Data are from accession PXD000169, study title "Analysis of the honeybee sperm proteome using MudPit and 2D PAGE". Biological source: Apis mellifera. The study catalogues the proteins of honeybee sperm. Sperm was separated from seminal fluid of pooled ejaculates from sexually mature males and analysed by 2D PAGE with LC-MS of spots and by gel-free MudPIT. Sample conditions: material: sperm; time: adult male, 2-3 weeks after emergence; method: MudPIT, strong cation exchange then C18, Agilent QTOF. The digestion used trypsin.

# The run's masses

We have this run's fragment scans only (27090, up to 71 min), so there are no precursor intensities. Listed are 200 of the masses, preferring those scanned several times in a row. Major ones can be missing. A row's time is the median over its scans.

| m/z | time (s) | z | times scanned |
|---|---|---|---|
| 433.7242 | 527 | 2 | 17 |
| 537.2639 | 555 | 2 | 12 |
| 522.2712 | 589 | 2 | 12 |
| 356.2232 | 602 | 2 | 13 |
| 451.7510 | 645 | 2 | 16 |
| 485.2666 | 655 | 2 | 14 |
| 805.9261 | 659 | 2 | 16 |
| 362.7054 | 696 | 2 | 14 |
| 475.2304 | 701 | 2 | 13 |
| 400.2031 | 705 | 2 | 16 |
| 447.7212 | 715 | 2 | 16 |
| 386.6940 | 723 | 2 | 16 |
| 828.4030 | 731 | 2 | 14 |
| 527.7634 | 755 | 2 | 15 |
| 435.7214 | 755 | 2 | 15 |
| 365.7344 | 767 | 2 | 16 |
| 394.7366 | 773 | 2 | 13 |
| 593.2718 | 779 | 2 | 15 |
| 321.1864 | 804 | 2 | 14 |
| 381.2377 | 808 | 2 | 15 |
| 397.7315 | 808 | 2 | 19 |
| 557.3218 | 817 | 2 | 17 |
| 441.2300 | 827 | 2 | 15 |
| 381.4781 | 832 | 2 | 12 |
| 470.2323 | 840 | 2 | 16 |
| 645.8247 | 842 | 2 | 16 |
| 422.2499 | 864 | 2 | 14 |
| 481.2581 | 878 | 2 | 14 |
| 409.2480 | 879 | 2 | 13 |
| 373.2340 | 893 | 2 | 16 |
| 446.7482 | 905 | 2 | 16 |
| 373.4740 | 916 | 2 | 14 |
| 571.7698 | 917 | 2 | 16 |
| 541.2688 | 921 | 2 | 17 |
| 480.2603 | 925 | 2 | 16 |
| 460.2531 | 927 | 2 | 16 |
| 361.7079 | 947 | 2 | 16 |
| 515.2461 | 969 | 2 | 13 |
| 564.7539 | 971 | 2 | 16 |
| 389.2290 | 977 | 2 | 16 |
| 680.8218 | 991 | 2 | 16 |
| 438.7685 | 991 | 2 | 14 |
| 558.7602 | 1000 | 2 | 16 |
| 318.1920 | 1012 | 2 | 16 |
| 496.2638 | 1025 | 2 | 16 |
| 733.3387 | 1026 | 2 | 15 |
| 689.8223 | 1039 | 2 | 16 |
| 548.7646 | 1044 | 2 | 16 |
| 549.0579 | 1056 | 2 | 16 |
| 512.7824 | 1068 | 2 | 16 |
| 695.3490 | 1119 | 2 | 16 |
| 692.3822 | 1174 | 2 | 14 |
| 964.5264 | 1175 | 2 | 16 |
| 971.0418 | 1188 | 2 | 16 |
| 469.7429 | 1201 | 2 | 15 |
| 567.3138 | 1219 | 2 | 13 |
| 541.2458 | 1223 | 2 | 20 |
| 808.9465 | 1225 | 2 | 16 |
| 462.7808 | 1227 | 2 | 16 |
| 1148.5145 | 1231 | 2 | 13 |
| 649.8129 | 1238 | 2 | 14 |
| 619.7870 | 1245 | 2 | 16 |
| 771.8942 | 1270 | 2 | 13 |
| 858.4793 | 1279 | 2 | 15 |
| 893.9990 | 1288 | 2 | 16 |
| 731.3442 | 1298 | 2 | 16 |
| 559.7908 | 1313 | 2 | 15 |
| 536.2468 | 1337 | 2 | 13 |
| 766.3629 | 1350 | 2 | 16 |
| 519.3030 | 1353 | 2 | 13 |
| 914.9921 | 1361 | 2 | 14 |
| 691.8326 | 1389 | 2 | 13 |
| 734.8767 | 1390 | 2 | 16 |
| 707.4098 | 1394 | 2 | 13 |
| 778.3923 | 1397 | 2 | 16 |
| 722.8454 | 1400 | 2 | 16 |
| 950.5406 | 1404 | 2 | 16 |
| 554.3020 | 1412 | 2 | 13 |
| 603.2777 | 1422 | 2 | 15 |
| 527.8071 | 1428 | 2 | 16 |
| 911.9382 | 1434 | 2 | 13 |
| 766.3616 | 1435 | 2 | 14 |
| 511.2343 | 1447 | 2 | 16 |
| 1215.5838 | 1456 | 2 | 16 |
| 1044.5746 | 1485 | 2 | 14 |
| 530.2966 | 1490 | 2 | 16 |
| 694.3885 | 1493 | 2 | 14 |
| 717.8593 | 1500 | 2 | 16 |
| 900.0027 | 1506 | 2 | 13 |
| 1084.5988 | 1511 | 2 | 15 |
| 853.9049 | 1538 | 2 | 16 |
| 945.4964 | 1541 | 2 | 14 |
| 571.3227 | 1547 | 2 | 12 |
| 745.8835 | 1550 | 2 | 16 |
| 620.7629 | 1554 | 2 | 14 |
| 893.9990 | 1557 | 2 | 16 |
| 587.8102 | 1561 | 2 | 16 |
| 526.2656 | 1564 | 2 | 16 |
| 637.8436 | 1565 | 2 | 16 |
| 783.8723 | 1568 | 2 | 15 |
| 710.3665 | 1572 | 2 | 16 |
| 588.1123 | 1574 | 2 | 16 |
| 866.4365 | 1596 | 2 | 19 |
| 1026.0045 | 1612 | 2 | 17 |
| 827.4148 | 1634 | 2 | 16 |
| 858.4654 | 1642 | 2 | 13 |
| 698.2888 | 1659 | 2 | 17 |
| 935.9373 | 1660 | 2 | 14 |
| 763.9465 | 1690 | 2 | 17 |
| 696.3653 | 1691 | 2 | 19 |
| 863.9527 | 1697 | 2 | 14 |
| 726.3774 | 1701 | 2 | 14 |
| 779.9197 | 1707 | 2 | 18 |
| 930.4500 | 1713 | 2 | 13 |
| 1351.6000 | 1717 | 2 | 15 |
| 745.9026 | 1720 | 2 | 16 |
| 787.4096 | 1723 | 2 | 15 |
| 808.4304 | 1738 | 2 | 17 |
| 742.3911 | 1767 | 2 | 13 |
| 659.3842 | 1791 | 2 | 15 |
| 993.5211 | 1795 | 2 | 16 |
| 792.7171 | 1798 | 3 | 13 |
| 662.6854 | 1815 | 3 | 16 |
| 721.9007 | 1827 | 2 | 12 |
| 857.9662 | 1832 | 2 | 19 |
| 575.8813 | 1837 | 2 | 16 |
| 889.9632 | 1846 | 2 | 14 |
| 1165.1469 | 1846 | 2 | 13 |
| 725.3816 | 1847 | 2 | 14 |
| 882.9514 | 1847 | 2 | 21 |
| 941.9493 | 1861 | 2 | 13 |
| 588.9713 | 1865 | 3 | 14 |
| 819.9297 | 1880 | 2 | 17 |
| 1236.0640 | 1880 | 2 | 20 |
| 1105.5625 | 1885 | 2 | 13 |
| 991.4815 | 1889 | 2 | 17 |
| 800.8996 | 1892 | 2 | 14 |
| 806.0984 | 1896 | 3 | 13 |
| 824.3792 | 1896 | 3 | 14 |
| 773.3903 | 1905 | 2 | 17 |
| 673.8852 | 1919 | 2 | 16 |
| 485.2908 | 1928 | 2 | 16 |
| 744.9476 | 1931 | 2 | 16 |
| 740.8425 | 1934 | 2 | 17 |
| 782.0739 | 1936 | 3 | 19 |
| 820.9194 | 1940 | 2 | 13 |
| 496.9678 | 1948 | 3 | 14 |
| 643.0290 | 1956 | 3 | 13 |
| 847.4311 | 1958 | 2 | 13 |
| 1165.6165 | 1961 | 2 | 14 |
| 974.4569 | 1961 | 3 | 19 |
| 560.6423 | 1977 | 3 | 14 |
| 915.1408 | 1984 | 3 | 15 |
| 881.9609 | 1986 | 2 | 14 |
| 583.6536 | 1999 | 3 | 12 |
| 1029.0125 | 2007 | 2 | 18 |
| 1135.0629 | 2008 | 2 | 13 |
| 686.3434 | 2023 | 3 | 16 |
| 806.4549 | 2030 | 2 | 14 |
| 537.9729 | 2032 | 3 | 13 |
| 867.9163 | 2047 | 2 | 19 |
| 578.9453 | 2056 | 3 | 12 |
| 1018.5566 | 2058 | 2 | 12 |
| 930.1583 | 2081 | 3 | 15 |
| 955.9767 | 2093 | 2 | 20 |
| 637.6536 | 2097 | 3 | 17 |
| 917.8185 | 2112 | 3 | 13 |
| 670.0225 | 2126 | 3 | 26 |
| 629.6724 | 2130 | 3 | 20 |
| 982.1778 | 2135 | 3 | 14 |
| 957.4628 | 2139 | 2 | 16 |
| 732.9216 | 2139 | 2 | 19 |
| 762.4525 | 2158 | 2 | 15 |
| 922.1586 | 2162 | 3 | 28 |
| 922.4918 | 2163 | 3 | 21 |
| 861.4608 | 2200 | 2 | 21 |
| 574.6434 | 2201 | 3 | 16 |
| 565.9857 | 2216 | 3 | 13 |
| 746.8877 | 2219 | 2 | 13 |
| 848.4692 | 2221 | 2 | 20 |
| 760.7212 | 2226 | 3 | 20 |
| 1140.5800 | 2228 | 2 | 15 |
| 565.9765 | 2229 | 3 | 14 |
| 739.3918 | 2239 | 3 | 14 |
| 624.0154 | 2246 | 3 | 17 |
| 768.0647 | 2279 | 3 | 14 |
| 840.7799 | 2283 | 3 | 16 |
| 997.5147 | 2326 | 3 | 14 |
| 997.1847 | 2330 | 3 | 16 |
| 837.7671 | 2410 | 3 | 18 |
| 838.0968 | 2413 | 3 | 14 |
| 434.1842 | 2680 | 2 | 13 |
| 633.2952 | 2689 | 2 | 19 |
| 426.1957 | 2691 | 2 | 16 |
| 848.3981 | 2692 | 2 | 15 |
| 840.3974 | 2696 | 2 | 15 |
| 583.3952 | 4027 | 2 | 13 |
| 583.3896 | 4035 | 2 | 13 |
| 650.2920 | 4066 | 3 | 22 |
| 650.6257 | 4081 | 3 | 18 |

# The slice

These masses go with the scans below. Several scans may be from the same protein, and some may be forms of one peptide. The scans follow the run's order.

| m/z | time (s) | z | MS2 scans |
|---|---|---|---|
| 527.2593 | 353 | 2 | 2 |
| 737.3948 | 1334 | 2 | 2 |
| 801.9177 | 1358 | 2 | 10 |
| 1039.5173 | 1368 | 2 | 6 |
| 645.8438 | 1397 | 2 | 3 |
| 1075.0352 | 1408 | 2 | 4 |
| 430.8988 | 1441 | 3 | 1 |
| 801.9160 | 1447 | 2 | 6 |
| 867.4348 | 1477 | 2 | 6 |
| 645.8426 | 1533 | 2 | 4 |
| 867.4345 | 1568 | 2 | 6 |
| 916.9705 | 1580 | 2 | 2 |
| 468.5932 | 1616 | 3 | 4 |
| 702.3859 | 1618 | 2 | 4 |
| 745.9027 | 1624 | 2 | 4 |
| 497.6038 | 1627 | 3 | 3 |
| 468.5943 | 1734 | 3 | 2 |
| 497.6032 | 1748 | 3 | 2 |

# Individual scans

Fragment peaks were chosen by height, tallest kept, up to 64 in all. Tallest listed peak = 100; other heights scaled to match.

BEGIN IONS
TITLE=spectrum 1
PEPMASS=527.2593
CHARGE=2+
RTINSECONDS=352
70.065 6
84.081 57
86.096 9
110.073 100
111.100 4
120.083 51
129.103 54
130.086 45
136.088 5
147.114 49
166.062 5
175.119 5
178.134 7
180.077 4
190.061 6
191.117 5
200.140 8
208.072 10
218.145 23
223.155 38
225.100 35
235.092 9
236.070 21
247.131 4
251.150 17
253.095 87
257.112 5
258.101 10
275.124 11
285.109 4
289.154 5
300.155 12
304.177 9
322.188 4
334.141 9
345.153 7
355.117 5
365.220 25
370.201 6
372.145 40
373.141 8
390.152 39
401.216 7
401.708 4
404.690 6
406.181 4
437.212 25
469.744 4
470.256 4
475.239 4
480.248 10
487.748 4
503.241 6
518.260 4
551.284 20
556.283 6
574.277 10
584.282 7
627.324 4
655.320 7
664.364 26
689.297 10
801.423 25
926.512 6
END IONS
Peak assignments: 84.081: K-NH3 immonium, 86.096: L/I immonium, 110.073: H immonium, 120.083: F immonium, 129.103: y1-H2O, 130.086: y1-NH3, 147.114: y1, 200.140: y2-H2O, 218.145: y2, 223.155: int HI-CO, 225.100: a2, 247.131: int HH-CO, 251.150: int HI, 253.095: b2, 275.124: int HH, 300.155: int IAD, 322.188: int HIA, 334.141: int ADF, 345.153: b6^2, 365.220: y3, 372.145: b3-H2O, 373.141: b3-H2O 13C, 390.152: b3, 401.216: y7^2, 437.212: int HIAD, 469.744: y8^2, 475.239: a4, 480.248: y4, 503.241: b4, 518.260: prec-H2O^2, 551.284: y5, 574.277: b5, 664.364: y6, 689.297: b6, 801.423: y7
Sequence: DHHIADFAK
Match confidence: 99%
Alternatives: none

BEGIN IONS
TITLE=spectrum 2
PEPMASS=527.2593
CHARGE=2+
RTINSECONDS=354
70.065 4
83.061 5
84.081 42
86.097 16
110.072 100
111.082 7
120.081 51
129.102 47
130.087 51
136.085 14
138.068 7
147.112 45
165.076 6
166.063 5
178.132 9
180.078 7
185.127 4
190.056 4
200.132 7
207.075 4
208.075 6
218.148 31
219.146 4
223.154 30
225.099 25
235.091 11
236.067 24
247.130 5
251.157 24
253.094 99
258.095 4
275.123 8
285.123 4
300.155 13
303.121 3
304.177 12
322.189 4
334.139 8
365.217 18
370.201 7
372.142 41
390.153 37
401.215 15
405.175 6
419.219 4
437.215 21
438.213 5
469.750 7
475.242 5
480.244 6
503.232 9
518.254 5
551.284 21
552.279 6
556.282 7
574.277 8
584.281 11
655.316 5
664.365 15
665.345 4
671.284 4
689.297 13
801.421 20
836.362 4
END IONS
The same precursor as scan 1 and at about the same time. Shared peaks include scan 1's y2, y3, y4, y5, y6, y7, y7^2 and y8^2.
Peak assignments: 84.081: K-NH3 immonium, 86.097: L/I immonium, 110.072: H immonium, 120.081: F immonium, 129.102: y1-H2O, 130.087: y1-NH3, 147.112: y1, 185.127: int IA, 218.148: y2, 225.099: a2, 247.130: int HH-CO, 253.094: b2, 275.123: int HH, 300.155: int IAD, 322.189: int HIA, 334.139: int ADF, 365.217: y3, 372.142: b3-H2O, 390.153: b3, 401.215: y7^2, 405.175: int ADFA, 437.215: int HIAD, 438.213: int HIAD 13C, 469.750: y8^2, 475.242: a4, 480.244: y4, 503.232: b4, 518.254: prec-H2O^2, 551.284: y5, 552.279: y5 13C, 574.277: b5, 664.365: y6, 671.284: b6-H2O, 689.297: b6, 801.421: y7, 836.362: b7
Sequence: DHHIADFAK
Match confidence: 99%
Alternatives: none

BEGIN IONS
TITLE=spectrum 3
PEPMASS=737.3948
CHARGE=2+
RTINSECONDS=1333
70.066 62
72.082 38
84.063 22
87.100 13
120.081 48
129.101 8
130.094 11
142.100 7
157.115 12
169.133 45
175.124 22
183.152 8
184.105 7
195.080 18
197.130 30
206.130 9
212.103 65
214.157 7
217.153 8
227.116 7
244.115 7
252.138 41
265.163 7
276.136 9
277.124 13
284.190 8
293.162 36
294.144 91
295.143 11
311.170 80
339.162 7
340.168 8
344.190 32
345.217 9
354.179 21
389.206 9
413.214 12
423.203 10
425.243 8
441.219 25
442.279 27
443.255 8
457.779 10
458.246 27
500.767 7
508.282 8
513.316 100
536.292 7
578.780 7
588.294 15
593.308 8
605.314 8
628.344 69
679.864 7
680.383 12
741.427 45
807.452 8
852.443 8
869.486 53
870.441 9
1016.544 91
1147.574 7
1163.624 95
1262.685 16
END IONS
Peak assignments: 70.066: P immonium, 72.082: V immonium, 120.081: F immonium, 169.133: int PV-CO, 175.124: y1, 184.105: a2, 195.080: b2-NH3, 197.130: int PV, 212.103: b2, 276.136: int FQ, 293.162: b3-H2O, 294.144: b3-NH3, 295.143: int FF, 311.170: b3, 345.217: y3, 423.203: int FFQ, 425.243: y4-NH3, 441.219: b4-NH3, 442.279: y4, 458.246: b4, 513.316: y5, 536.292: int FFQL, 588.294: b5-NH3, 605.314: b5, 628.344: y6, 680.383: y12^2, 741.427: y7, 852.443: y8-NH3, 869.486: y8, 1016.544: y9, 1163.624: y10, 1262.685: y11
Sequence: NPVFFQLDAPAVR
Match confidence: 99%
Alternatives: none

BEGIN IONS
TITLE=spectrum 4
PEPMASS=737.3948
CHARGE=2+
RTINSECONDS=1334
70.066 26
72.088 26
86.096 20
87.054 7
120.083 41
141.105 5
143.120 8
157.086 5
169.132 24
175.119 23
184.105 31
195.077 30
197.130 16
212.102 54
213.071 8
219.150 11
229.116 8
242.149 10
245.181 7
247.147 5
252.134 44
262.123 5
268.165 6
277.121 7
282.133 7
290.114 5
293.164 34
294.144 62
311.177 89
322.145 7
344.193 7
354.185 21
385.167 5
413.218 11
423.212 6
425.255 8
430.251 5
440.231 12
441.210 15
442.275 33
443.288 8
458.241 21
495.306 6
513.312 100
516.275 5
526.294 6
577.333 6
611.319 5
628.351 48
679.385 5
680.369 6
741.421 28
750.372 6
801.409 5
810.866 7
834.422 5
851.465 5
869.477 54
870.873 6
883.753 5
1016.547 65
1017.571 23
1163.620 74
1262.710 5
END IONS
The same precursor as scan 3 and at about the same time. Shared peaks include that scan's y5, y6, y7, y8, y9, y10, y11 and y12^2.
Peak assignments: 70.066: P immonium, 86.096: L/I immonium, 87.054: a1, 120.083: F immonium, 169.132: int PV-CO, 175.119: y1, 184.105: a2, 195.077: b2-NH3, 197.130: int PV, 212.102: b2, 219.150: int VF-CO, 229.116: int LD, 242.149: int QL, 247.147: int VF, 268.165: int PAV, 293.164: b3-H2O, 294.144: b3-NH3, 311.177: b3, 344.193: int PVF, 425.255: y4-NH3, 440.231: b4-H2O, 441.210: b4-NH3, 442.275: y4, 458.241: b4, 513.312: y5, 611.319: y6-NH3, 628.351: y6, 680.369: y12^2, 741.421: y7, 851.465: y8-H2O, 869.477: y8, 1016.547: y9, 1163.620: y10, 1262.710: y11
Sequence: NPVFFQLDAPAVR
Match confidence: 99%
Alternatives: none

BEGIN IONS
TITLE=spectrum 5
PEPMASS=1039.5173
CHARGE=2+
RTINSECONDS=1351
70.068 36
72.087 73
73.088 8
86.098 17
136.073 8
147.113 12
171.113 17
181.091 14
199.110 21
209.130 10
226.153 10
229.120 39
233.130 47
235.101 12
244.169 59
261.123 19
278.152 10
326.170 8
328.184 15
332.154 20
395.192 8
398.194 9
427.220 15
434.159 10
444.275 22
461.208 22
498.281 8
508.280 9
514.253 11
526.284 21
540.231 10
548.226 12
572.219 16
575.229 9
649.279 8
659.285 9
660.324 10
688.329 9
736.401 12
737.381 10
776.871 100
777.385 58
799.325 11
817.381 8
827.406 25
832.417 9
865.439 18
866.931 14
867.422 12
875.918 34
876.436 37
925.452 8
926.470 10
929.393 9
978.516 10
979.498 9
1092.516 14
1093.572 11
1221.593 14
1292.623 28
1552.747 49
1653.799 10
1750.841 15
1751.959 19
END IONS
Peak assignments: 70.068: P immonium, 86.098: L/I immonium, 136.073: Y immonium, 147.113: y1, 171.113: int PT-CO, 199.110: int PT, 226.153: y2-H2O, 229.120: b2, 233.130: int PY-CO, 244.169: y2, 261.123: int PY, 328.184: b3, 332.154: int PYA, 427.220: int ESLP, 444.275: y4, 498.281: a5, 508.280: b5-H2O, 526.284: b5, 688.329: int PYAENL, 736.401: y6, 776.871: y13^2, 777.385: y13^2 13C, 827.406: y14^2, 865.439: y7, 866.931: y15-H2O^2, 867.422: y15-NH3^2, 875.918: y15^2, 925.452: y16^2, 978.516: y8, 1092.516: y9, 1221.593: y10, 1292.623: y11, 1552.747: y13, 1653.799: y14, 1750.841: y15
Sequence: IDVPTPYAENLEYESLPK
Match confidence: 99%
Alternatives: none

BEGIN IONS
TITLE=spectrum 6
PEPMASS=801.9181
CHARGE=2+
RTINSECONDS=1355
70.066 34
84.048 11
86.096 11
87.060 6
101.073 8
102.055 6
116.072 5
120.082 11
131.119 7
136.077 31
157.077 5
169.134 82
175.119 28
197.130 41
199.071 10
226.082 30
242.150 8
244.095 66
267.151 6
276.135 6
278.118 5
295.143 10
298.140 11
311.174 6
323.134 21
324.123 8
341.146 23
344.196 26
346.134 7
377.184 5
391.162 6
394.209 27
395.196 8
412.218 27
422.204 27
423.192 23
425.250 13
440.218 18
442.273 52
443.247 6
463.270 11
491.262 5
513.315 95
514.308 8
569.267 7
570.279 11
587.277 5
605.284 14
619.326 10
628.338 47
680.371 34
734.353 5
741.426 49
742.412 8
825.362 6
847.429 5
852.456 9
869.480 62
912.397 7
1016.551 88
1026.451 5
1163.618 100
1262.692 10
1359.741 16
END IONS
Relative to scan 3, this peptide measures about 129.05 Da heavier. Shared peaks include that scan's y5, y6, y7, y8, y9, y10, y11 and y12^2. Moved by the same mass: that scan's b2 to 341.146 (b3 here), b3 to 440.218 (b4 here), b5 to 734.353 (b6 here).
Peak assignments: 70.066: P immonium, 86.096: L/I immonium, 101.073: Q immonium, 102.055: a1, 120.082: F immonium, 169.134: int PV-CO, 175.119: y1, 197.130: int PV, 226.082: b2-H2O, 242.150: int QL, 244.095: b2, 267.151: int FF-CO, 276.135: int FQ, 295.143: int FF, 311.174: int NPV, 323.134: b3-H2O, 324.123: b3-NH3, 341.146: b3, 344.196: int PVF, 394.209: int VFF, 412.218: a4, 422.204: b4-H2O, 423.192: b4-NH3, 425.250: y4-NH3, 440.218: b4, 442.273: y4, 491.262: int PVFF, 513.315: y5, 569.267: b5-H2O, 587.277: b5, 619.326: int PVFFQ, 628.338: y6, 680.371: y12^2, 734.353: b6, 741.426: y7, 852.456: y8-NH3, 869.480: y8, 1016.551: y9, 1163.618: y10, 1262.692: y11, 1359.741: y12
Sequence: ENPVFFQLDAPAVR
Match confidence: 99%
Alternatives: none

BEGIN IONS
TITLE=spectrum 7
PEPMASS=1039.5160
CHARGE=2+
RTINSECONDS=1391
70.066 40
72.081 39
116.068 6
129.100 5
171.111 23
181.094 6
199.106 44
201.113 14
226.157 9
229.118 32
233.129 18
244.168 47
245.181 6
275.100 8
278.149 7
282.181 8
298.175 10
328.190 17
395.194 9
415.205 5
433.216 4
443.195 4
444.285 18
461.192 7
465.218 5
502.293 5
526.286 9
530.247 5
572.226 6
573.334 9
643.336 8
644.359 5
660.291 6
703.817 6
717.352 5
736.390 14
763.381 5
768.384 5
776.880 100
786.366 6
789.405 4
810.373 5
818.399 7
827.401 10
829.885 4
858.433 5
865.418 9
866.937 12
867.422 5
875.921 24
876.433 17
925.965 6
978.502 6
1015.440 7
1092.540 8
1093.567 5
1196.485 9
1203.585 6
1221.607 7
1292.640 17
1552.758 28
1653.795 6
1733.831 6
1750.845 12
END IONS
The same precursor as scan 5. Recurring here: that scan's y10, y11, y13, y13^2, y14, y14^2, y15 and y15^2.
Peak assignments: 70.066: P immonium, 72.081: V immonium, 129.100: y1-H2O, 171.111: int PT-CO, 181.094: int PT-H2O, 199.106: int PT, 226.157: y2-H2O, 229.118: b2, 244.168: y2, 298.175: int VPT, 328.190: b3, 444.285: y4, 526.286: b5, 573.334: y5, 736.390: y6, 768.384: b7-H2O, 776.880: y13^2, 818.399: y14-H2O^2, 827.401: y14^2, 865.418: y7, 866.937: y15-H2O^2, 867.422: y15-NH3^2, 875.921: y15^2, 876.433: y15^2 13C, 978.502: y8, 1092.540: y9, 1203.585: y10-H2O, 1221.607: y10, 1292.640: y11, 1552.758: y13, 1653.795: y14, 1733.831: y15-NH3, 1750.845: y15
Sequence: IDVPTPYAENLEYESLPK
Match confidence: 99%
Alternatives: none

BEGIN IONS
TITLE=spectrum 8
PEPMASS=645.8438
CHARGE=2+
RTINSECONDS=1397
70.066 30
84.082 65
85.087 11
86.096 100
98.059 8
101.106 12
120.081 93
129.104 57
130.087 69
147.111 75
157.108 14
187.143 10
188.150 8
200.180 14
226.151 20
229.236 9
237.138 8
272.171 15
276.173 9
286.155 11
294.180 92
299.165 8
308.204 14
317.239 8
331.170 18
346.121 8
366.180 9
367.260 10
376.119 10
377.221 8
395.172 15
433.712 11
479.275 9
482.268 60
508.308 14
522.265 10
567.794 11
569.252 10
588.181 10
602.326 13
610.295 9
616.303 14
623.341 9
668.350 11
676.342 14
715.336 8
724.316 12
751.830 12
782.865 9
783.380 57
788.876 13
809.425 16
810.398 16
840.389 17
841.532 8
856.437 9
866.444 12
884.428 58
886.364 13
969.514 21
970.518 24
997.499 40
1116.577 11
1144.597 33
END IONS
Peak assignments: 70.066: P immonium, 84.082: K-NH3 immonium, 85.087: K-NH3 immonium 13C, 86.096: L/I immonium, 101.106: K immonium, 120.081: F immonium, 129.104: y1-H2O, 130.087: y1-NH3, 147.111: y1, 237.138: b2-NH3, 276.173: y2-H2O, 294.180: y2, 433.712: b7-H2O^2, 482.268: b4, 508.308: y4, 567.794: y9^2, 623.341: y5, 668.350: b5, 783.380: b6, 809.425: y6, 856.437: a7, 866.444: b7-H2O, 884.428: b7, 969.514: a8, 970.518: a8 13C, 997.499: b8, 1116.577: y9-H2O, 1144.597: b9
Sequence: RPLDWDTLFK
Match confidence: 99%
Alternatives: none

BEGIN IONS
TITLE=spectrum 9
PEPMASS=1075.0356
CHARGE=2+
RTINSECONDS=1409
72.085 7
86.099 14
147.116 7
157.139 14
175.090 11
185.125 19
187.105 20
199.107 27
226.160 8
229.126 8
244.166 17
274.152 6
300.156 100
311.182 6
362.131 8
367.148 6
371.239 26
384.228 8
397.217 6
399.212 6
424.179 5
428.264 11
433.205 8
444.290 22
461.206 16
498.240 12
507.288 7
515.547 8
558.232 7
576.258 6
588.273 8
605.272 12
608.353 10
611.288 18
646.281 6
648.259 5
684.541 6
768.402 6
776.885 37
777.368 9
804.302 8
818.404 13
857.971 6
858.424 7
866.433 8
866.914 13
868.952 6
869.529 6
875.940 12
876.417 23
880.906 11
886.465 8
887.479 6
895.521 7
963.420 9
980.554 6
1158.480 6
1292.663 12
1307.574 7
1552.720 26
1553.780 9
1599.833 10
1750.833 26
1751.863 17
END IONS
Compared with scan 5, this peptide measures about 71.04 Da heavier. The peaks in common include that scan's y1, y2, y13, y13^2 and y15. Shifted by that mass: scan 5's b2 to 300.156 (b3 here), b3 to 399.212 (b4 here).
Peak assignments: 86.099: L/I immonium, 147.116: y1, 157.139: a2, 185.125: b2, 199.107: int PT, 226.160: y2-H2O, 244.166: y2, 300.156: b3, 399.212: b4, 433.205: int TPYA, 444.290: y4, 461.206: int PYAE, 611.288: y10^2, 776.885: y13^2, 818.404: y14-H2O^2, 866.914: y15-H2O^2, 875.940: y15^2, 1292.663: y11, 1552.720: y13, 1750.833: y15, 1751.863: y15 13C
Sequence: AIDVPTPYAENLEYESLPK
Match confidence: 99%
Alternatives: none

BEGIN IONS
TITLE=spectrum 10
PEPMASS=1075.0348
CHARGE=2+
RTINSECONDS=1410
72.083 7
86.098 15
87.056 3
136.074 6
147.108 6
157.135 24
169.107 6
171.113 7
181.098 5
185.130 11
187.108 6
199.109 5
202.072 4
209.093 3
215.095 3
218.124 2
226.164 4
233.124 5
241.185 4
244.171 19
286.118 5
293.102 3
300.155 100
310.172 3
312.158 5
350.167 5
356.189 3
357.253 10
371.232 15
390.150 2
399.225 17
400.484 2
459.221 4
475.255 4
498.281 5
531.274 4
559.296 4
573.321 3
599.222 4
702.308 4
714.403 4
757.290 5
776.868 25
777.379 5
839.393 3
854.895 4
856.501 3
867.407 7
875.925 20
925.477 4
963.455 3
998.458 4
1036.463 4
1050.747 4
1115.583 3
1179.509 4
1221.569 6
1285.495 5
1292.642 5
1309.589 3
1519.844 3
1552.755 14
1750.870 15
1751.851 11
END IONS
The same precursor as scan 9 and at about the same time. The peaks in common include scan 9's b2, b3, y2, y11, y13^2, y15 and y15^2.
Peak assignments: 72.083: V immonium, 86.098: L/I immonium, 87.056: N immonium, 136.074: Y immonium, 147.108: y1, 157.135: a2, 171.113: int PT-CO, 181.098: int PT-H2O, 185.130: b2, 199.109: int PT, 244.171: y2, 300.155: b3, 312.158: int DVP, 357.253: y3, 371.232: a4, 399.225: b4, 459.221: int PTPY, 573.321: y5, 776.868: y13^2, 777.379: y13^2 13C, 867.407: y15-NH3^2, 875.925: y15^2, 925.477: y16^2, 1221.569: y10, 1292.642: y11, 1552.755: y13, 1750.870: y15, 1751.851: y15 13C
Sequence: AIDVPTPYAENLEYESLPK
Match confidence: 99%
Alternatives: none

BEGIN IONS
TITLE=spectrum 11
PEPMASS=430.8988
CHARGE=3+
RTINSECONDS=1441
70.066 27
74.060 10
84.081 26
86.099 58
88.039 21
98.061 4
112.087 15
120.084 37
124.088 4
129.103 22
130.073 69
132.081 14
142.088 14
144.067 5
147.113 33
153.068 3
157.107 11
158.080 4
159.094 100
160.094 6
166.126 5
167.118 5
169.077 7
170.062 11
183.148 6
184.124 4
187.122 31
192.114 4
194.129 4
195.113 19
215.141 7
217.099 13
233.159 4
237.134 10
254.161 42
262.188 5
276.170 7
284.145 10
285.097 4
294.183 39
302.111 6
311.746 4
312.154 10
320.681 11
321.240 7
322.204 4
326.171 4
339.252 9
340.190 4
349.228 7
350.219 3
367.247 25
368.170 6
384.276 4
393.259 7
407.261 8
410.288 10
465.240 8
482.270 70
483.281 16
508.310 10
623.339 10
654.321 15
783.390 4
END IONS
The same neutral mass as scan 8, in a different charge state. The peaks in common include that scan's b4, b6, y1, y2, y4 and y5.
Peak assignments: 70.066: P immonium, 74.060: y1^2, 84.081: K-NH3 immonium, 86.099: L/I immonium, 88.039: D immonium, 112.087: R-NH3 immonium, 120.084: F immonium, 129.103: y1-H2O, 147.113: y1, 159.094: W immonium, 160.094: W immonium 13C, 184.124: b3^2, 215.141: int TL, 237.134: b2-NH3, 254.161: b2, 276.170: y2-H2O, 294.183: y2, 302.111: int DW, 326.171: b5-NH3^2, 339.252: a3, 349.228: b3-H2O, 350.219: b3-NH3, 367.247: b3, 407.261: y3, 465.240: b4-NH3, 482.270: b4, 483.281: b4 13C, 508.310: y4, 623.339: y5, 783.390: b6
Sequence: RPLDWDTLFK
Match confidence: 99%
Alternatives: none

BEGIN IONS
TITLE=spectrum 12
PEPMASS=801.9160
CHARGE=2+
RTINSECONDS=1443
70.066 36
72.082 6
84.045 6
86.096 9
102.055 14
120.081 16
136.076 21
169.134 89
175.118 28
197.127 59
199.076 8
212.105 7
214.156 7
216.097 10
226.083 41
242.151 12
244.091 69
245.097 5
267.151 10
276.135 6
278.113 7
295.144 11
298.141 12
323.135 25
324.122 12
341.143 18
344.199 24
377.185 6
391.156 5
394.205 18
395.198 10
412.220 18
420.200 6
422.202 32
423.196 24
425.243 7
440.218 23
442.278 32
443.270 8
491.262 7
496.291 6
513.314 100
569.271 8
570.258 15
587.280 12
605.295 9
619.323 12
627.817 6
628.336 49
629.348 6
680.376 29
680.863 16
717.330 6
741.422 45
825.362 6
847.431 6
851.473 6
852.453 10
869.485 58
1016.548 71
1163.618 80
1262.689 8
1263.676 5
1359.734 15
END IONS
The same precursor as scan 6. Recurring here: that scan's y6, y7, y8, y9, y10, y11, y12 and y12^2.
Peak assignments: 70.066: P immonium, 72.082: V immonium, 84.045: E-H2O immonium, 86.096: L/I immonium, 102.055: a1, 120.081: F immonium, 169.134: int PV-CO, 175.118: y1, 197.127: int PV, 212.105: int NP, 214.156: int QL-CO, 216.097: a2, 226.083: b2-H2O, 242.151: int QL, 244.091: b2, 245.097: b2 13C, 267.151: int FF-CO, 276.135: int FQ, 295.144: int FF, 323.135: b3-H2O, 324.122: b3-NH3, 341.143: b3, 344.199: int PVF, 394.205: int VFF, 412.220: a4, 422.202: b4-H2O, 423.196: int FFQ, 425.243: y4-NH3, 440.218: b4, 442.278: y4, 491.262: int PVFF, 496.291: y5-NH3, 513.314: y5, 569.271: b5-H2O, 570.258: b5-NH3, 587.280: b5, 619.323: int PVFFQ, 628.336: y6, 629.348: y6 13C, 680.376: y12^2, 717.330: b6-NH3, 741.422: y7, 851.473: y8-H2O, 852.453: y8-NH3, 869.485: y8, 1016.548: y9, 1163.618: y10, 1262.689: y11, 1263.676: y11 13C, 1359.734: y12
Sequence: ENPVFFQLDAPAVR
Match confidence: 99%
Alternatives: none

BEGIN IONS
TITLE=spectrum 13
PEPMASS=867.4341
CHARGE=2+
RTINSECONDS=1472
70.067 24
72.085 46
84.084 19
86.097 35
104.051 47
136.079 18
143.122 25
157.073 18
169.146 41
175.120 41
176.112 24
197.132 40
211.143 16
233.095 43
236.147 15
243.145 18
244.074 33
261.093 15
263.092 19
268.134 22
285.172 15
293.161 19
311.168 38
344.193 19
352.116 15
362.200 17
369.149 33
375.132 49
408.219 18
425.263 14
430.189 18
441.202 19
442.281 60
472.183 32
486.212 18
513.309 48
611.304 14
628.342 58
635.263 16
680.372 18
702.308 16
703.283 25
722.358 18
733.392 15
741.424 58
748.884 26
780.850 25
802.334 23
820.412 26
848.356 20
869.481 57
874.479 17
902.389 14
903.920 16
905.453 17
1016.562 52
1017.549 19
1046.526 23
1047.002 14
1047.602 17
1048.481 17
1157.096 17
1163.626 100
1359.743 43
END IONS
Relative to scan 6, the neutral mass is about 131.03 Da heavier. The peaks in common include scan 6's y5, y6, y7, y8, y9, y10, y12 and y12^2. Moved by the same mass: scan 6's b2 to 375.132 (b3 here), b3 to 472.183 (b4 here).
Peak assignments: 70.067: P immonium, 86.097: L/I immonium, 104.051: M immonium, 175.120: y1, 197.132: int PV, 233.095: a2, 261.093: b2, 311.168: int NPV, 344.193: int PVF, 362.200: y7-H2O^2, 375.132: b3, 425.263: y4-NH3, 442.281: y4, 472.183: b4, 513.309: y5, 611.304: y6-NH3, 628.342: y6, 680.372: y12^2, 741.424: y7, 848.356: b7-NH3, 869.481: y8, 1016.562: y9, 1163.626: y10, 1359.743: y12
Sequence: MENPVFFQLDAPAVR
Match confidence: 99%
Alternatives: none

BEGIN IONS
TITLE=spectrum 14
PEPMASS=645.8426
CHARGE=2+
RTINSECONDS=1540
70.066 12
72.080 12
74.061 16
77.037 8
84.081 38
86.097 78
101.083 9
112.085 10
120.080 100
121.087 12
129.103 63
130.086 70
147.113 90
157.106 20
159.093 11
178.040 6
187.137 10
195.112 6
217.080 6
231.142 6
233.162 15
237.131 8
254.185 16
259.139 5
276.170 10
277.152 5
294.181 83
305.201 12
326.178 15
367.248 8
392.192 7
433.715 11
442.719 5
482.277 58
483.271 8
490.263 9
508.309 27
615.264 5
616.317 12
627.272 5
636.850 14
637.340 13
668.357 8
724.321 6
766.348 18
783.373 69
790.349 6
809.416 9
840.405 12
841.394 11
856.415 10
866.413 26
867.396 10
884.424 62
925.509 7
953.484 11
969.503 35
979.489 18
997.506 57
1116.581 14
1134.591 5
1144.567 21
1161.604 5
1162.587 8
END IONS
Same precursor as scan 8, but 2 min later. Shared peaks include that scan's b5, b6, b7, b8, y1, y2, y4 and y6.
Peak assignments: 70.066: P immonium, 74.061: T immonium, 84.081: K-NH3 immonium, 86.097: L/I immonium, 112.085: R-NH3 immonium, 120.080: F immonium, 121.087: F immonium 13C, 129.103: y1-H2O, 130.086: y1-NH3, 147.113: y1, 159.093: W immonium, 217.080: int DT, 237.131: b2-NH3, 276.170: y2-H2O, 277.152: y2-NH3, 294.181: y2, 326.178: b5-NH3^2, 367.248: b3, 392.192: b6^2, 433.715: b7-H2O^2, 442.719: b7^2, 482.277: b4, 490.263: b8-H2O^2, 508.309: y4, 627.272: int PLDWD, 636.850: prec-H2O^2, 637.340: prec-NH3^2, 668.357: b5, 766.348: b6-NH3, 783.373: b6, 809.416: y6, 866.413: b7-H2O, 867.396: b7-NH3, 884.424: b7, 969.503: a8, 979.489: b8-H2O, 997.506: b8, 1116.581: y9-H2O, 1134.591: y9, 1144.567: b9
Sequence: RPLDWDTLFK
Match confidence: 99%
Alternatives: none

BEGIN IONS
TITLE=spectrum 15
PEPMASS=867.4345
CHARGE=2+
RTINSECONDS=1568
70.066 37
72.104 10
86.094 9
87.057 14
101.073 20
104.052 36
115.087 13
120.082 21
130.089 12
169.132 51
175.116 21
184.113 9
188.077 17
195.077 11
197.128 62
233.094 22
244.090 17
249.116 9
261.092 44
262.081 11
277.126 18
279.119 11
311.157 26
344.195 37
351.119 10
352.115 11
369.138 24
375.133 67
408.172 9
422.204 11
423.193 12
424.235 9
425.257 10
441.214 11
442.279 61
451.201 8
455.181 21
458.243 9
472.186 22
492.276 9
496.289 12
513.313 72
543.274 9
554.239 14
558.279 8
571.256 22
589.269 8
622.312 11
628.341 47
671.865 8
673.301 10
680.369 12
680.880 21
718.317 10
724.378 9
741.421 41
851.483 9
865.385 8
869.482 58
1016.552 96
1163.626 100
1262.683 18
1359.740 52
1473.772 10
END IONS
Same precursor as scan 13, but 2 min later. Shared peaks include that scan's y5, y6, y7, y8, y9, y10, y12 and y12^2.
Peak assignments: 70.066: P immonium, 86.094: L/I immonium, 87.057: N immonium, 101.073: Q immonium, 104.052: M immonium, 120.082: F immonium, 169.132: int PV-CO, 175.116: y1, 197.128: int PV, 233.094: a2, 244.090: int EN, 261.092: b2, 344.195: int PVF, 375.133: b3, 425.257: y4-NH3, 442.279: y4, 458.243: int NPVF, 472.186: b4, 496.289: y5-NH3, 513.313: y5, 554.239: b5-NH3, 571.256: b5, 628.341: y6, 671.865: y12-NH3^2, 680.369: y12^2, 718.317: b6, 724.378: y7-NH3, 741.421: y7, 851.483: y8-H2O, 865.385: b7, 869.482: y8, 1016.552: y9, 1163.626: y10, 1262.683: y11, 1359.740: y12, 1473.772: y13
Sequence: MENPVFFQLDAPAVR
Match confidence: 99%
Alternatives: none

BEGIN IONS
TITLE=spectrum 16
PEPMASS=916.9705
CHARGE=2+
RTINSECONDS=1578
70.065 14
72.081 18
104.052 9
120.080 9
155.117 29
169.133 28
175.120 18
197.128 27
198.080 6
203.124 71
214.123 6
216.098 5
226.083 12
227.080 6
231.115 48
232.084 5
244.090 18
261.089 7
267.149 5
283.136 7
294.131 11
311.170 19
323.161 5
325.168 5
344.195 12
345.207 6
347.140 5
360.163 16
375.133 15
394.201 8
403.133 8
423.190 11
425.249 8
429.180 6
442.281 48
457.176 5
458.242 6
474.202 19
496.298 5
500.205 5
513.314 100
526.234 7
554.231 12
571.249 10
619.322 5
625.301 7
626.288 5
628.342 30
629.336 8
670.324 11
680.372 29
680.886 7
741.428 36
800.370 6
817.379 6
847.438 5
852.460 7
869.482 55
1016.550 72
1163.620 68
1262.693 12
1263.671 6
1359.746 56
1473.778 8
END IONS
Compared with scan 15, this peptide measures about 99.07 Da heavier. The peaks in common include that scan's y7, y8, y9, y10, y11, y12, y12^2 and y13. Shifted by that mass: scan 15's b2 to 360.163 (b3 here), b3 to 474.202 (b4 here), b4 to 571.249 (b5 here), b5 to 670.324 (b6 here), b6 to 817.379 (b7 here).
Peak assignments: 70.065: P immonium, 72.081: V immonium, 104.052: M immonium, 120.080: F immonium, 169.133: int PV-CO, 175.120: y1, 197.128: int PV, 203.124: a2, 216.098: int EN-CO, 226.083: int EN-H2O, 231.115: b2, 244.090: int EN, 261.089: int ME, 311.170: int NPV, 344.195: int PVF, 360.163: b3, 375.133: int MEN, 425.249: y4-NH3, 442.281: y4, 457.176: b4-NH3, 458.242: int NPVF, 474.202: b4, 496.298: y5-NH3, 513.314: y5, 554.231: b5-NH3, 571.249: b5, 619.322: int PVFFQ, 628.342: y6, 629.336: y6 13C, 670.324: b6, 680.372: y12^2, 741.428: y7, 800.370: b7-NH3, 817.379: b7, 852.460: y8-NH3, 869.482: y8, 1016.550: y9, 1163.620: y10, 1262.693: y11, 1359.746: y12, 1473.778: y13
Sequence: VMENPVFFQLDAPAVR
Match confidence: 99%
Alternatives: none

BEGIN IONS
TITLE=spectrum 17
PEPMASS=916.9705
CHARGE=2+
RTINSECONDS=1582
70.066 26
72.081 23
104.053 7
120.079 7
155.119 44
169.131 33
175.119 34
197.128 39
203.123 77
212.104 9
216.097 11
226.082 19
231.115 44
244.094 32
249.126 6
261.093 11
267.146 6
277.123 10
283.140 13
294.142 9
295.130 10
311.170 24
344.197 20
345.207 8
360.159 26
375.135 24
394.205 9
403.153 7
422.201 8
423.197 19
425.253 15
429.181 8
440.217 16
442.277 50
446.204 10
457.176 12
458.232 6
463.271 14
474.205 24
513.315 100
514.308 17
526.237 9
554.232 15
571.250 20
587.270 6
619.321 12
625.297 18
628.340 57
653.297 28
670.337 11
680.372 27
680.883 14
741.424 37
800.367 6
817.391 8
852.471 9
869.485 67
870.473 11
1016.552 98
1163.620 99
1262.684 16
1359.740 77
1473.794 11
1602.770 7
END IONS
Same precursor as scan 16 and at about the same time. Shared peaks include scan 16's y7, y8, y9, y10, y11, y12, y12^2 and y13.
Peak assignments: 70.066: P immonium, 72.081: V immonium, 104.053: M immonium, 120.079: F immonium, 169.131: int PV-CO, 175.119: y1, 197.128: int PV, 203.123: a2, 212.104: int NP, 216.097: int EN-CO, 226.082: int EN-H2O, 231.115: b2, 244.094: int EN, 261.093: int ME, 311.170: int NPV, 344.197: int PVF, 345.207: int PVF 13C, 360.159: b3, 375.135: int MEN, 423.197: int FFQ, 425.253: y4-NH3, 440.217: int ENPV, 442.277: y4, 446.204: a4, 457.176: b4-NH3, 474.205: b4, 513.315: y5, 554.232: b5-NH3, 571.250: b5, 619.321: int PVFFQ, 628.340: y6, 653.297: b6-NH3, 680.372: y12^2, 680.883: y12^2 13C, 741.424: y7, 800.367: b7-NH3, 817.391: b7, 852.471: y8-NH3, 869.485: y8, 1016.552: y9, 1163.620: y10, 1262.684: y11, 1359.740: y12, 1473.794: y13
Sequence: VMENPVFFQLDAPAVR
Match confidence: 99%
Alternatives: none

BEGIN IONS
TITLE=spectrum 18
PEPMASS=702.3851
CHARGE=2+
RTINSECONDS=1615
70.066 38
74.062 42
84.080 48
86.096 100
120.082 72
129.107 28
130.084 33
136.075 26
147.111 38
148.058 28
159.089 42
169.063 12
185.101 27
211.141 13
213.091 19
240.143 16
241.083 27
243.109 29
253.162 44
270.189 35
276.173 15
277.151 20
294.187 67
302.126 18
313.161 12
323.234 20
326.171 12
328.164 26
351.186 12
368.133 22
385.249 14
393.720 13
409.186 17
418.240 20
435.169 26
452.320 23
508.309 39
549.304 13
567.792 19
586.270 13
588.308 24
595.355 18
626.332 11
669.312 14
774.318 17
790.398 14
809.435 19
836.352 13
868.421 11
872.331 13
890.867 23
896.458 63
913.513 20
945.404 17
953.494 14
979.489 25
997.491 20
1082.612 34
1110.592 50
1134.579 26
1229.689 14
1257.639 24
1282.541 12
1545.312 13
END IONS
Compared with scan 11, the neutral mass is about 113.08 Da heavier. Shared peaks include scan 11's y1, y2 and y4. Shifted by that mass: scan 11's b4 to 595.355 (b5 here), b6 to 896.458 (b7 here).
Peak assignments: 70.066: P immonium, 74.062: T immonium, 84.080: K-NH3 immonium, 86.096: L/I immonium, 120.082: F immonium, 130.084: y1-NH3, 147.111: y1, 159.089: W immonium, 211.141: int PL, 253.162: b2-NH3, 270.189: b2, 276.173: y2-H2O, 277.151: y2-NH3, 294.187: y2, 326.171: int PLD, 508.309: y4, 567.792: y9^2, 595.355: b5, 809.435: y6, 896.458: b7, 979.489: b8-H2O, 997.491: b8, 1110.592: b9, 1134.579: y9, 1257.639: b10
Sequence: LRPLDWDTLFK
Match confidence: 99%
Alternatives: none

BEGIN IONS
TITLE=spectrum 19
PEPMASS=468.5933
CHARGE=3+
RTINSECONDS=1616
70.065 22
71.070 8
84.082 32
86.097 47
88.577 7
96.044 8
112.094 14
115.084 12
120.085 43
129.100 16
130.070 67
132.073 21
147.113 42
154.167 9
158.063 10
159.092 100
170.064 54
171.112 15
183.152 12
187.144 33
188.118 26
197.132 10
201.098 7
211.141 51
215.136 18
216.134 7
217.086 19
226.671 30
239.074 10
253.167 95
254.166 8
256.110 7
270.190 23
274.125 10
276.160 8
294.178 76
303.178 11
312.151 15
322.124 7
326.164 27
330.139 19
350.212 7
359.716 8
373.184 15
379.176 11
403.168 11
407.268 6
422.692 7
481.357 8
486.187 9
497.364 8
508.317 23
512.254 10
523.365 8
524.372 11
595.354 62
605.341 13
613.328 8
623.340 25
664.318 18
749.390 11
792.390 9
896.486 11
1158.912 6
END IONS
Same neutral mass as scan 18, in a different charge state and at about the same time. Shared peaks include scan 18's b2, b5, y1, y2 and y4.
Peak assignments: 70.065: P immonium, 84.082: K-NH3 immonium, 86.097: L/I immonium, 129.100: y1-H2O, 147.113: y1, 159.092: W immonium, 183.152: int PL-CO, 187.144: int TL-CO, 197.132: int TL-H2O, 211.141: int PL, 215.136: int TL, 217.086: int DT, 253.167: b2-NH3, 254.166: int RP, 270.190: b2, 294.178: y2, 303.178: y5-H2O^2, 350.212: b3-NH3, 403.168: int WDT, 407.268: y3, 508.317: y4, 512.254: int PLDW, 595.354: b5, 605.341: y5-H2O, 623.340: y5, 792.390: y6-NH3, 896.486: b7
Sequence: LRPLDWDTLFK
Match confidence: 99%
Alternatives: none

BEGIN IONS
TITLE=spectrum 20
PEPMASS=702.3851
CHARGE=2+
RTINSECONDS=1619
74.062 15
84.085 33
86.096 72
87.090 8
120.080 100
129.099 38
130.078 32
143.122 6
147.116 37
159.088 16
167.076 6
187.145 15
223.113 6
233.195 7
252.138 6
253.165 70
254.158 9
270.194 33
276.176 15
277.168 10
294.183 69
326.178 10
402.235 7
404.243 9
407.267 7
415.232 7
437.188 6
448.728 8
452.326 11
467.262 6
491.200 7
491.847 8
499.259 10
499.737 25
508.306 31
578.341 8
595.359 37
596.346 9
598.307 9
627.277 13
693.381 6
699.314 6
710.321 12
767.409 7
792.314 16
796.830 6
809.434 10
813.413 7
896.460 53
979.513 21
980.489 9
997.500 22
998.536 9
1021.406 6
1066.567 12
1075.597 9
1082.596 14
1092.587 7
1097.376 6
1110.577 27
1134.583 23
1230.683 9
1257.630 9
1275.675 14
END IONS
The same precursor as scan 18 and at about the same time. Recurring here: that scan's b8, b9, b10, y1, y2, y4, y6 and y9.
Peak assignments: 74.062: T immonium, 86.096: L/I immonium, 120.080: F immonium, 129.099: y1-H2O, 147.116: y1, 253.165: b2-NH3, 254.158: int RP, 270.194: b2, 294.183: y2, 407.267: y3, 448.728: b7^2, 499.259: b8^2, 508.306: y4, 578.341: b5-NH3, 595.359: b5, 627.277: int PLDWD, 693.381: prec-H2O^2, 809.434: y6, 896.460: b7, 979.513: b8-H2O, 980.489: b8-NH3, 997.500: b8, 1082.596: a9, 1092.587: b9-H2O, 1110.577: b9, 1134.583: y9, 1257.630: b10
Sequence: LRPLDWDTLFK
Match confidence: 99%
Alternatives: none

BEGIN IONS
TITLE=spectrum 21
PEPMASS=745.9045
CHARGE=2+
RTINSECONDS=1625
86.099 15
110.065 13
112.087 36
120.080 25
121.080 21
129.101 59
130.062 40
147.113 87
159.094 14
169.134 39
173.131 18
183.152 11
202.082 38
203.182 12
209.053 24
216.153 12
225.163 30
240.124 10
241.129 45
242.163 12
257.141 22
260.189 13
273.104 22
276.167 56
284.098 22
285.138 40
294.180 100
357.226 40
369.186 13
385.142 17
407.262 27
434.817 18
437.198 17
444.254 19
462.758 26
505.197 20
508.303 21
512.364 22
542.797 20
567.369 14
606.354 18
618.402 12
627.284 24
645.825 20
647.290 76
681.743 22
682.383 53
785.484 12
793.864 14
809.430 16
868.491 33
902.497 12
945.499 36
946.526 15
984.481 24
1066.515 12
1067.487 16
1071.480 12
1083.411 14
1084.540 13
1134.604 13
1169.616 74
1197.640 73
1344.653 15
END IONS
Relative to scan 19, this peptide measures about 87.04 Da heavier. Shared peaks include scan 19's y1, y2 and y3. Moved by the same mass: that scan's b2 to 357.226 (b3 here), b5 to 682.383 (b6 here).
Peak assignments: 86.099: L/I immonium, 112.087: R-NH3 immonium, 120.080: F immonium, 129.101: y1-H2O, 147.113: y1, 159.094: W immonium, 173.131: a2, 276.167: y2-H2O, 294.180: y2, 357.226: b3, 407.262: y3, 508.303: y4, 567.369: b5, 627.284: int PLDWD, 645.825: y10^2, 682.383: b6, 809.430: y6, 868.491: b7, 1066.515: b9-H2O, 1067.487: b9-NH3, 1084.540: b9, 1134.604: y9, 1169.616: a10, 1197.640: b10, 1344.653: b11
Sequence: SLRPLDWDTLFK
Match confidence: 99%
Alternatives: none

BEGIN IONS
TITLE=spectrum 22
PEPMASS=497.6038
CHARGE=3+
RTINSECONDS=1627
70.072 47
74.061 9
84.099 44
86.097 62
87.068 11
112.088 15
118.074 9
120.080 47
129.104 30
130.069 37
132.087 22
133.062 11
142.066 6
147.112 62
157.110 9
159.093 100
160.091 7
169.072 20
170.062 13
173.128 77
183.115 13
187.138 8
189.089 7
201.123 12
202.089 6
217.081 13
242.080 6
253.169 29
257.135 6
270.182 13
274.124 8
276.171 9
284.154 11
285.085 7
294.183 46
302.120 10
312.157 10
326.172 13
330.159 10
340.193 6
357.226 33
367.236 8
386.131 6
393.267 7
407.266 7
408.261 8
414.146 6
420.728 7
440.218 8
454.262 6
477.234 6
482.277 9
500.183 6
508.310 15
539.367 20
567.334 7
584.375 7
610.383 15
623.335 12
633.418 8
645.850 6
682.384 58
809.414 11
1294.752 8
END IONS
The same neutral mass as scan 21, in a different charge state and at about the same time. Shared peaks include scan 21's b3, b6, y1, y2, y3, y4 and y6.
Peak assignments: 74.061: y1^2, 86.097: L/I immonium, 112.088: R-NH3 immonium, 120.080: F immonium, 129.104: y1-H2O, 147.112: y1, 159.093: W immonium, 173.128: a2, 183.115: b2-H2O, 189.089: int DT-CO, 201.123: b2, 217.081: int DT, 276.171: y2-H2O, 294.183: y2, 312.157: int DTL-H2O, 326.172: int PLD, 330.159: int DTL, 340.193: b3-NH3, 357.226: b3, 407.266: y3, 477.234: int DTLF, 482.277: int RPLD, 508.310: y4, 623.335: y5, 645.850: y10^2, 682.384: b6, 809.414: y6
Sequence: SLRPLDWDTLFK
Match confidence: 99%
Alternatives: none

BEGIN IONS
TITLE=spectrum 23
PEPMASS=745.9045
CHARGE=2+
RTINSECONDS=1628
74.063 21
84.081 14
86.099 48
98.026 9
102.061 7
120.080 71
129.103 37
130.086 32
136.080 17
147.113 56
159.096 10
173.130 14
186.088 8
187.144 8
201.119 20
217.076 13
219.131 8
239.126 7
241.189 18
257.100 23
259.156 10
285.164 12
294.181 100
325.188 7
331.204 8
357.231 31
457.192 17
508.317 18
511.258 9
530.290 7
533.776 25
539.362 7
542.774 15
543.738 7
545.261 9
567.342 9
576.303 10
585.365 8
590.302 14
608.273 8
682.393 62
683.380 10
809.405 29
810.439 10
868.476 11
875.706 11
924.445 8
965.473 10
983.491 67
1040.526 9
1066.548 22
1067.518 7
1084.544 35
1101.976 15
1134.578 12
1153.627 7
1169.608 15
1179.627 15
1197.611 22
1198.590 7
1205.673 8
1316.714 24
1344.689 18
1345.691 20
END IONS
Same precursor as scan 21 and at about the same time. Shared peaks include that scan's b3, b6, b7, b9, y1 and y2.
Peak assignments: 84.081: K-NH3 immonium, 86.099: L/I immonium, 120.080: F immonium, 129.103: y1-H2O, 130.086: y1-NH3, 147.113: y1, 173.130: a2, 201.119: b2, 294.181: y2, 357.231: b3, 508.317: y4, 533.776: b9-H2O^2, 539.362: a5, 542.774: b9^2, 567.342: b5, 590.302: b10-H2O^2, 682.393: b6, 809.405: y6, 868.476: b7, 924.445: y7, 965.473: b8-H2O, 983.491: b8, 1066.548: b9-H2O, 1067.518: b9-NH3, 1084.544: b9, 1134.578: y9, 1179.627: b10-H2O, 1197.611: b10, 1316.714: a11, 1344.689: b11, 1345.691: b11 13C
Sequence: SLRPLDWDTLFK
Match confidence: 99%
Alternatives: none

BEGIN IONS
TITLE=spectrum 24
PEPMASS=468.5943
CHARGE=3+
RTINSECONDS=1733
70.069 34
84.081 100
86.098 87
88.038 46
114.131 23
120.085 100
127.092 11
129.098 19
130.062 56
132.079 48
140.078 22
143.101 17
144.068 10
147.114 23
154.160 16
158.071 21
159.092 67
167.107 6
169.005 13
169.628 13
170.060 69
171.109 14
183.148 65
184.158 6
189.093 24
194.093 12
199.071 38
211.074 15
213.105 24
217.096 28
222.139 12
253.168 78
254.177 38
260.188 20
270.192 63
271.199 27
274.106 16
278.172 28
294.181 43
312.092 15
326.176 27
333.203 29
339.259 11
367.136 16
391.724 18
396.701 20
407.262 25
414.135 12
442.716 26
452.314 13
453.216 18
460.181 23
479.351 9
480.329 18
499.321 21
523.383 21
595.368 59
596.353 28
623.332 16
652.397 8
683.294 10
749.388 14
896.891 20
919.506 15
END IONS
The same precursor as scan 19, but 2 min later. Recurring here: that scan's b2, b5, y1, y2, y3 and y5.
Peak assignments: 84.081: K-NH3 immonium, 86.098: L/I immonium, 88.038: D immonium, 129.098: y1-H2O, 147.114: y1, 159.092: W immonium, 253.168: b2-NH3, 270.192: b2, 271.199: b2 13C, 294.181: y2, 326.176: int PLD, 339.259: a3, 396.701: y6-NH3^2, 407.262: y3, 480.329: b4, 595.368: b5, 623.332: y5
Sequence: LRPLDWDTLFK
Match confidence: 99%
Alternatives: none

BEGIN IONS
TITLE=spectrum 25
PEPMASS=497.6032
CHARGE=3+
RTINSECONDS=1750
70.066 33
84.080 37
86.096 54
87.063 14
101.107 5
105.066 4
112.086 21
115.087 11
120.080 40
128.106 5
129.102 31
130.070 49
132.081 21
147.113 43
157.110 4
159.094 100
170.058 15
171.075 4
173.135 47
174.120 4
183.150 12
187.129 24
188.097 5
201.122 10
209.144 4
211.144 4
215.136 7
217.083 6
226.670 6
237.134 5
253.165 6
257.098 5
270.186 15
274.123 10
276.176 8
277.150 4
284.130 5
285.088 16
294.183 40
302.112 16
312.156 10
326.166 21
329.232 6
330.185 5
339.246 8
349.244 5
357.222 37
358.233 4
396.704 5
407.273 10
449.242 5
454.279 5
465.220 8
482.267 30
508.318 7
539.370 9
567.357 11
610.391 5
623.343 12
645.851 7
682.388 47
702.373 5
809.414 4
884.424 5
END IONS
The same precursor as scan 22, but 2 min later. Recurring here: that scan's b6, y1, y2, y3, y4, y5, y6 and y10^2.
Peak assignments: 70.066: P immonium, 84.080: K-NH3 immonium, 86.096: L/I immonium, 101.107: K immonium, 112.086: R-NH3 immonium, 120.080: F immonium, 129.102: y1-H2O, 147.113: y1, 159.094: W immonium, 173.135: a2, 183.150: int PL-CO, 201.122: b2, 211.144: int PL, 215.136: int TL, 217.083: int DT, 274.123: int DW-CO, 276.176: y2-H2O, 277.150: y2-NH3, 294.183: y2, 302.112: int DW, 326.166: int PLD, 329.232: a3, 357.222: b3, 396.704: y6-NH3^2, 407.273: y3, 454.279: b4, 482.267: int RPLD, 508.318: y4, 539.370: a5, 567.357: b5, 623.343: y5, 645.851: y10^2, 682.388: b6, 702.373: y11^2, 809.414: y6
Sequence: SLRPLDWDTLFK
Match confidence: 99%
Alternatives: none

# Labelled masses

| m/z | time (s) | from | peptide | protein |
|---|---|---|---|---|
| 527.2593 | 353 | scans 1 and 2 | DHHIADFAK | Pyruvate dehydrogenase E1 component subunit beta (A0A7M7RBA3) |
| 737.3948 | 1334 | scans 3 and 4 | NPVFFQLDAPAVR | Pyruvate dehydrogenase E1 component subunit beta (A0A7M7RBA3) |
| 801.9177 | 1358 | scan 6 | ENPVFFQLDAPAVR | Pyruvate dehydrogenase E1 component subunit beta (A0A7M7RBA3) |
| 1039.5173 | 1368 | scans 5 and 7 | IDVPTPYAENLEYESLPK | Pyruvate dehydrogenase E1 component subunit beta (A0A7M7RBA3) |
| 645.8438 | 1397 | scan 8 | RPLDWDTLFK | Pyruvate dehydrogenase E1 component subunit beta (A0A7M7RBA3) |
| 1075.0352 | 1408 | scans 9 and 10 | AIDVPTPYAENLEYESLPK | Pyruvate dehydrogenase E1 component subunit beta (A0A7M7RBA3) |
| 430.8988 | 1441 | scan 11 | RPLDWDTLFK | Pyruvate dehydrogenase E1 component subunit beta (A0A7M7RBA3) |
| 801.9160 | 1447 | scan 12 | ENPVFFQLDAPAVR | Pyruvate dehydrogenase E1 component subunit beta (A0A7M7RBA3) |
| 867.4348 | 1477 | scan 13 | MENPVFFQLDAPAVR | Pyruvate dehydrogenase E1 component subunit beta (A0A7M7RBA3) |
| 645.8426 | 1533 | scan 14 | RPLDWDTLFK | Pyruvate dehydrogenase E1 component subunit beta (A0A7M7RBA3) |
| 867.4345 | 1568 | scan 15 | MENPVFFQLDAPAVR | Pyruvate dehydrogenase E1 component subunit beta (A0A7M7RBA3) |
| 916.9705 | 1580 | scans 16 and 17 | VMENPVFFQLDAPAVR | Pyruvate dehydrogenase E1 component subunit beta (A0A7M7RBA3) |
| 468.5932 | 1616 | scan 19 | LRPLDWDTLFK | Pyruvate dehydrogenase E1 component subunit beta (A0A7M7RBA3) |
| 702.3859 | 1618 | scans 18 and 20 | LRPLDWDTLFK | Pyruvate dehydrogenase E1 component subunit beta (A0A7M7RBA3) |
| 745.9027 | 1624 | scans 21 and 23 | SLRPLDWDTLFK | Pyruvate dehydrogenase E1 component subunit beta (A0A7M7RBA3) |
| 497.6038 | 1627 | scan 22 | SLRPLDWDTLFK | Pyruvate dehydrogenase E1 component subunit beta (A0A7M7RBA3) |
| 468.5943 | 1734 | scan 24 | LRPLDWDTLFK | Pyruvate dehydrogenase E1 component subunit beta (A0A7M7RBA3) |
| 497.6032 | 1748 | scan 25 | SLRPLDWDTLFK | Pyruvate dehydrogenase E1 component subunit beta (A0A7M7RBA3) |

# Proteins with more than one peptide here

- Scans 1, 2, 3, 4, 5, 6, 7, 8, 9, 10, 11, 12, 13, 14, 15, 16, 17, 18, 19, 20, 21, 22, 23, 24 and 25: 10 peptides of Pyruvate dehydrogenase E1 component subunit beta (LOC412522, A0A7M7RBA3). These scans cover residues 267-278, 306-321 and 324-351 of its 359 residues.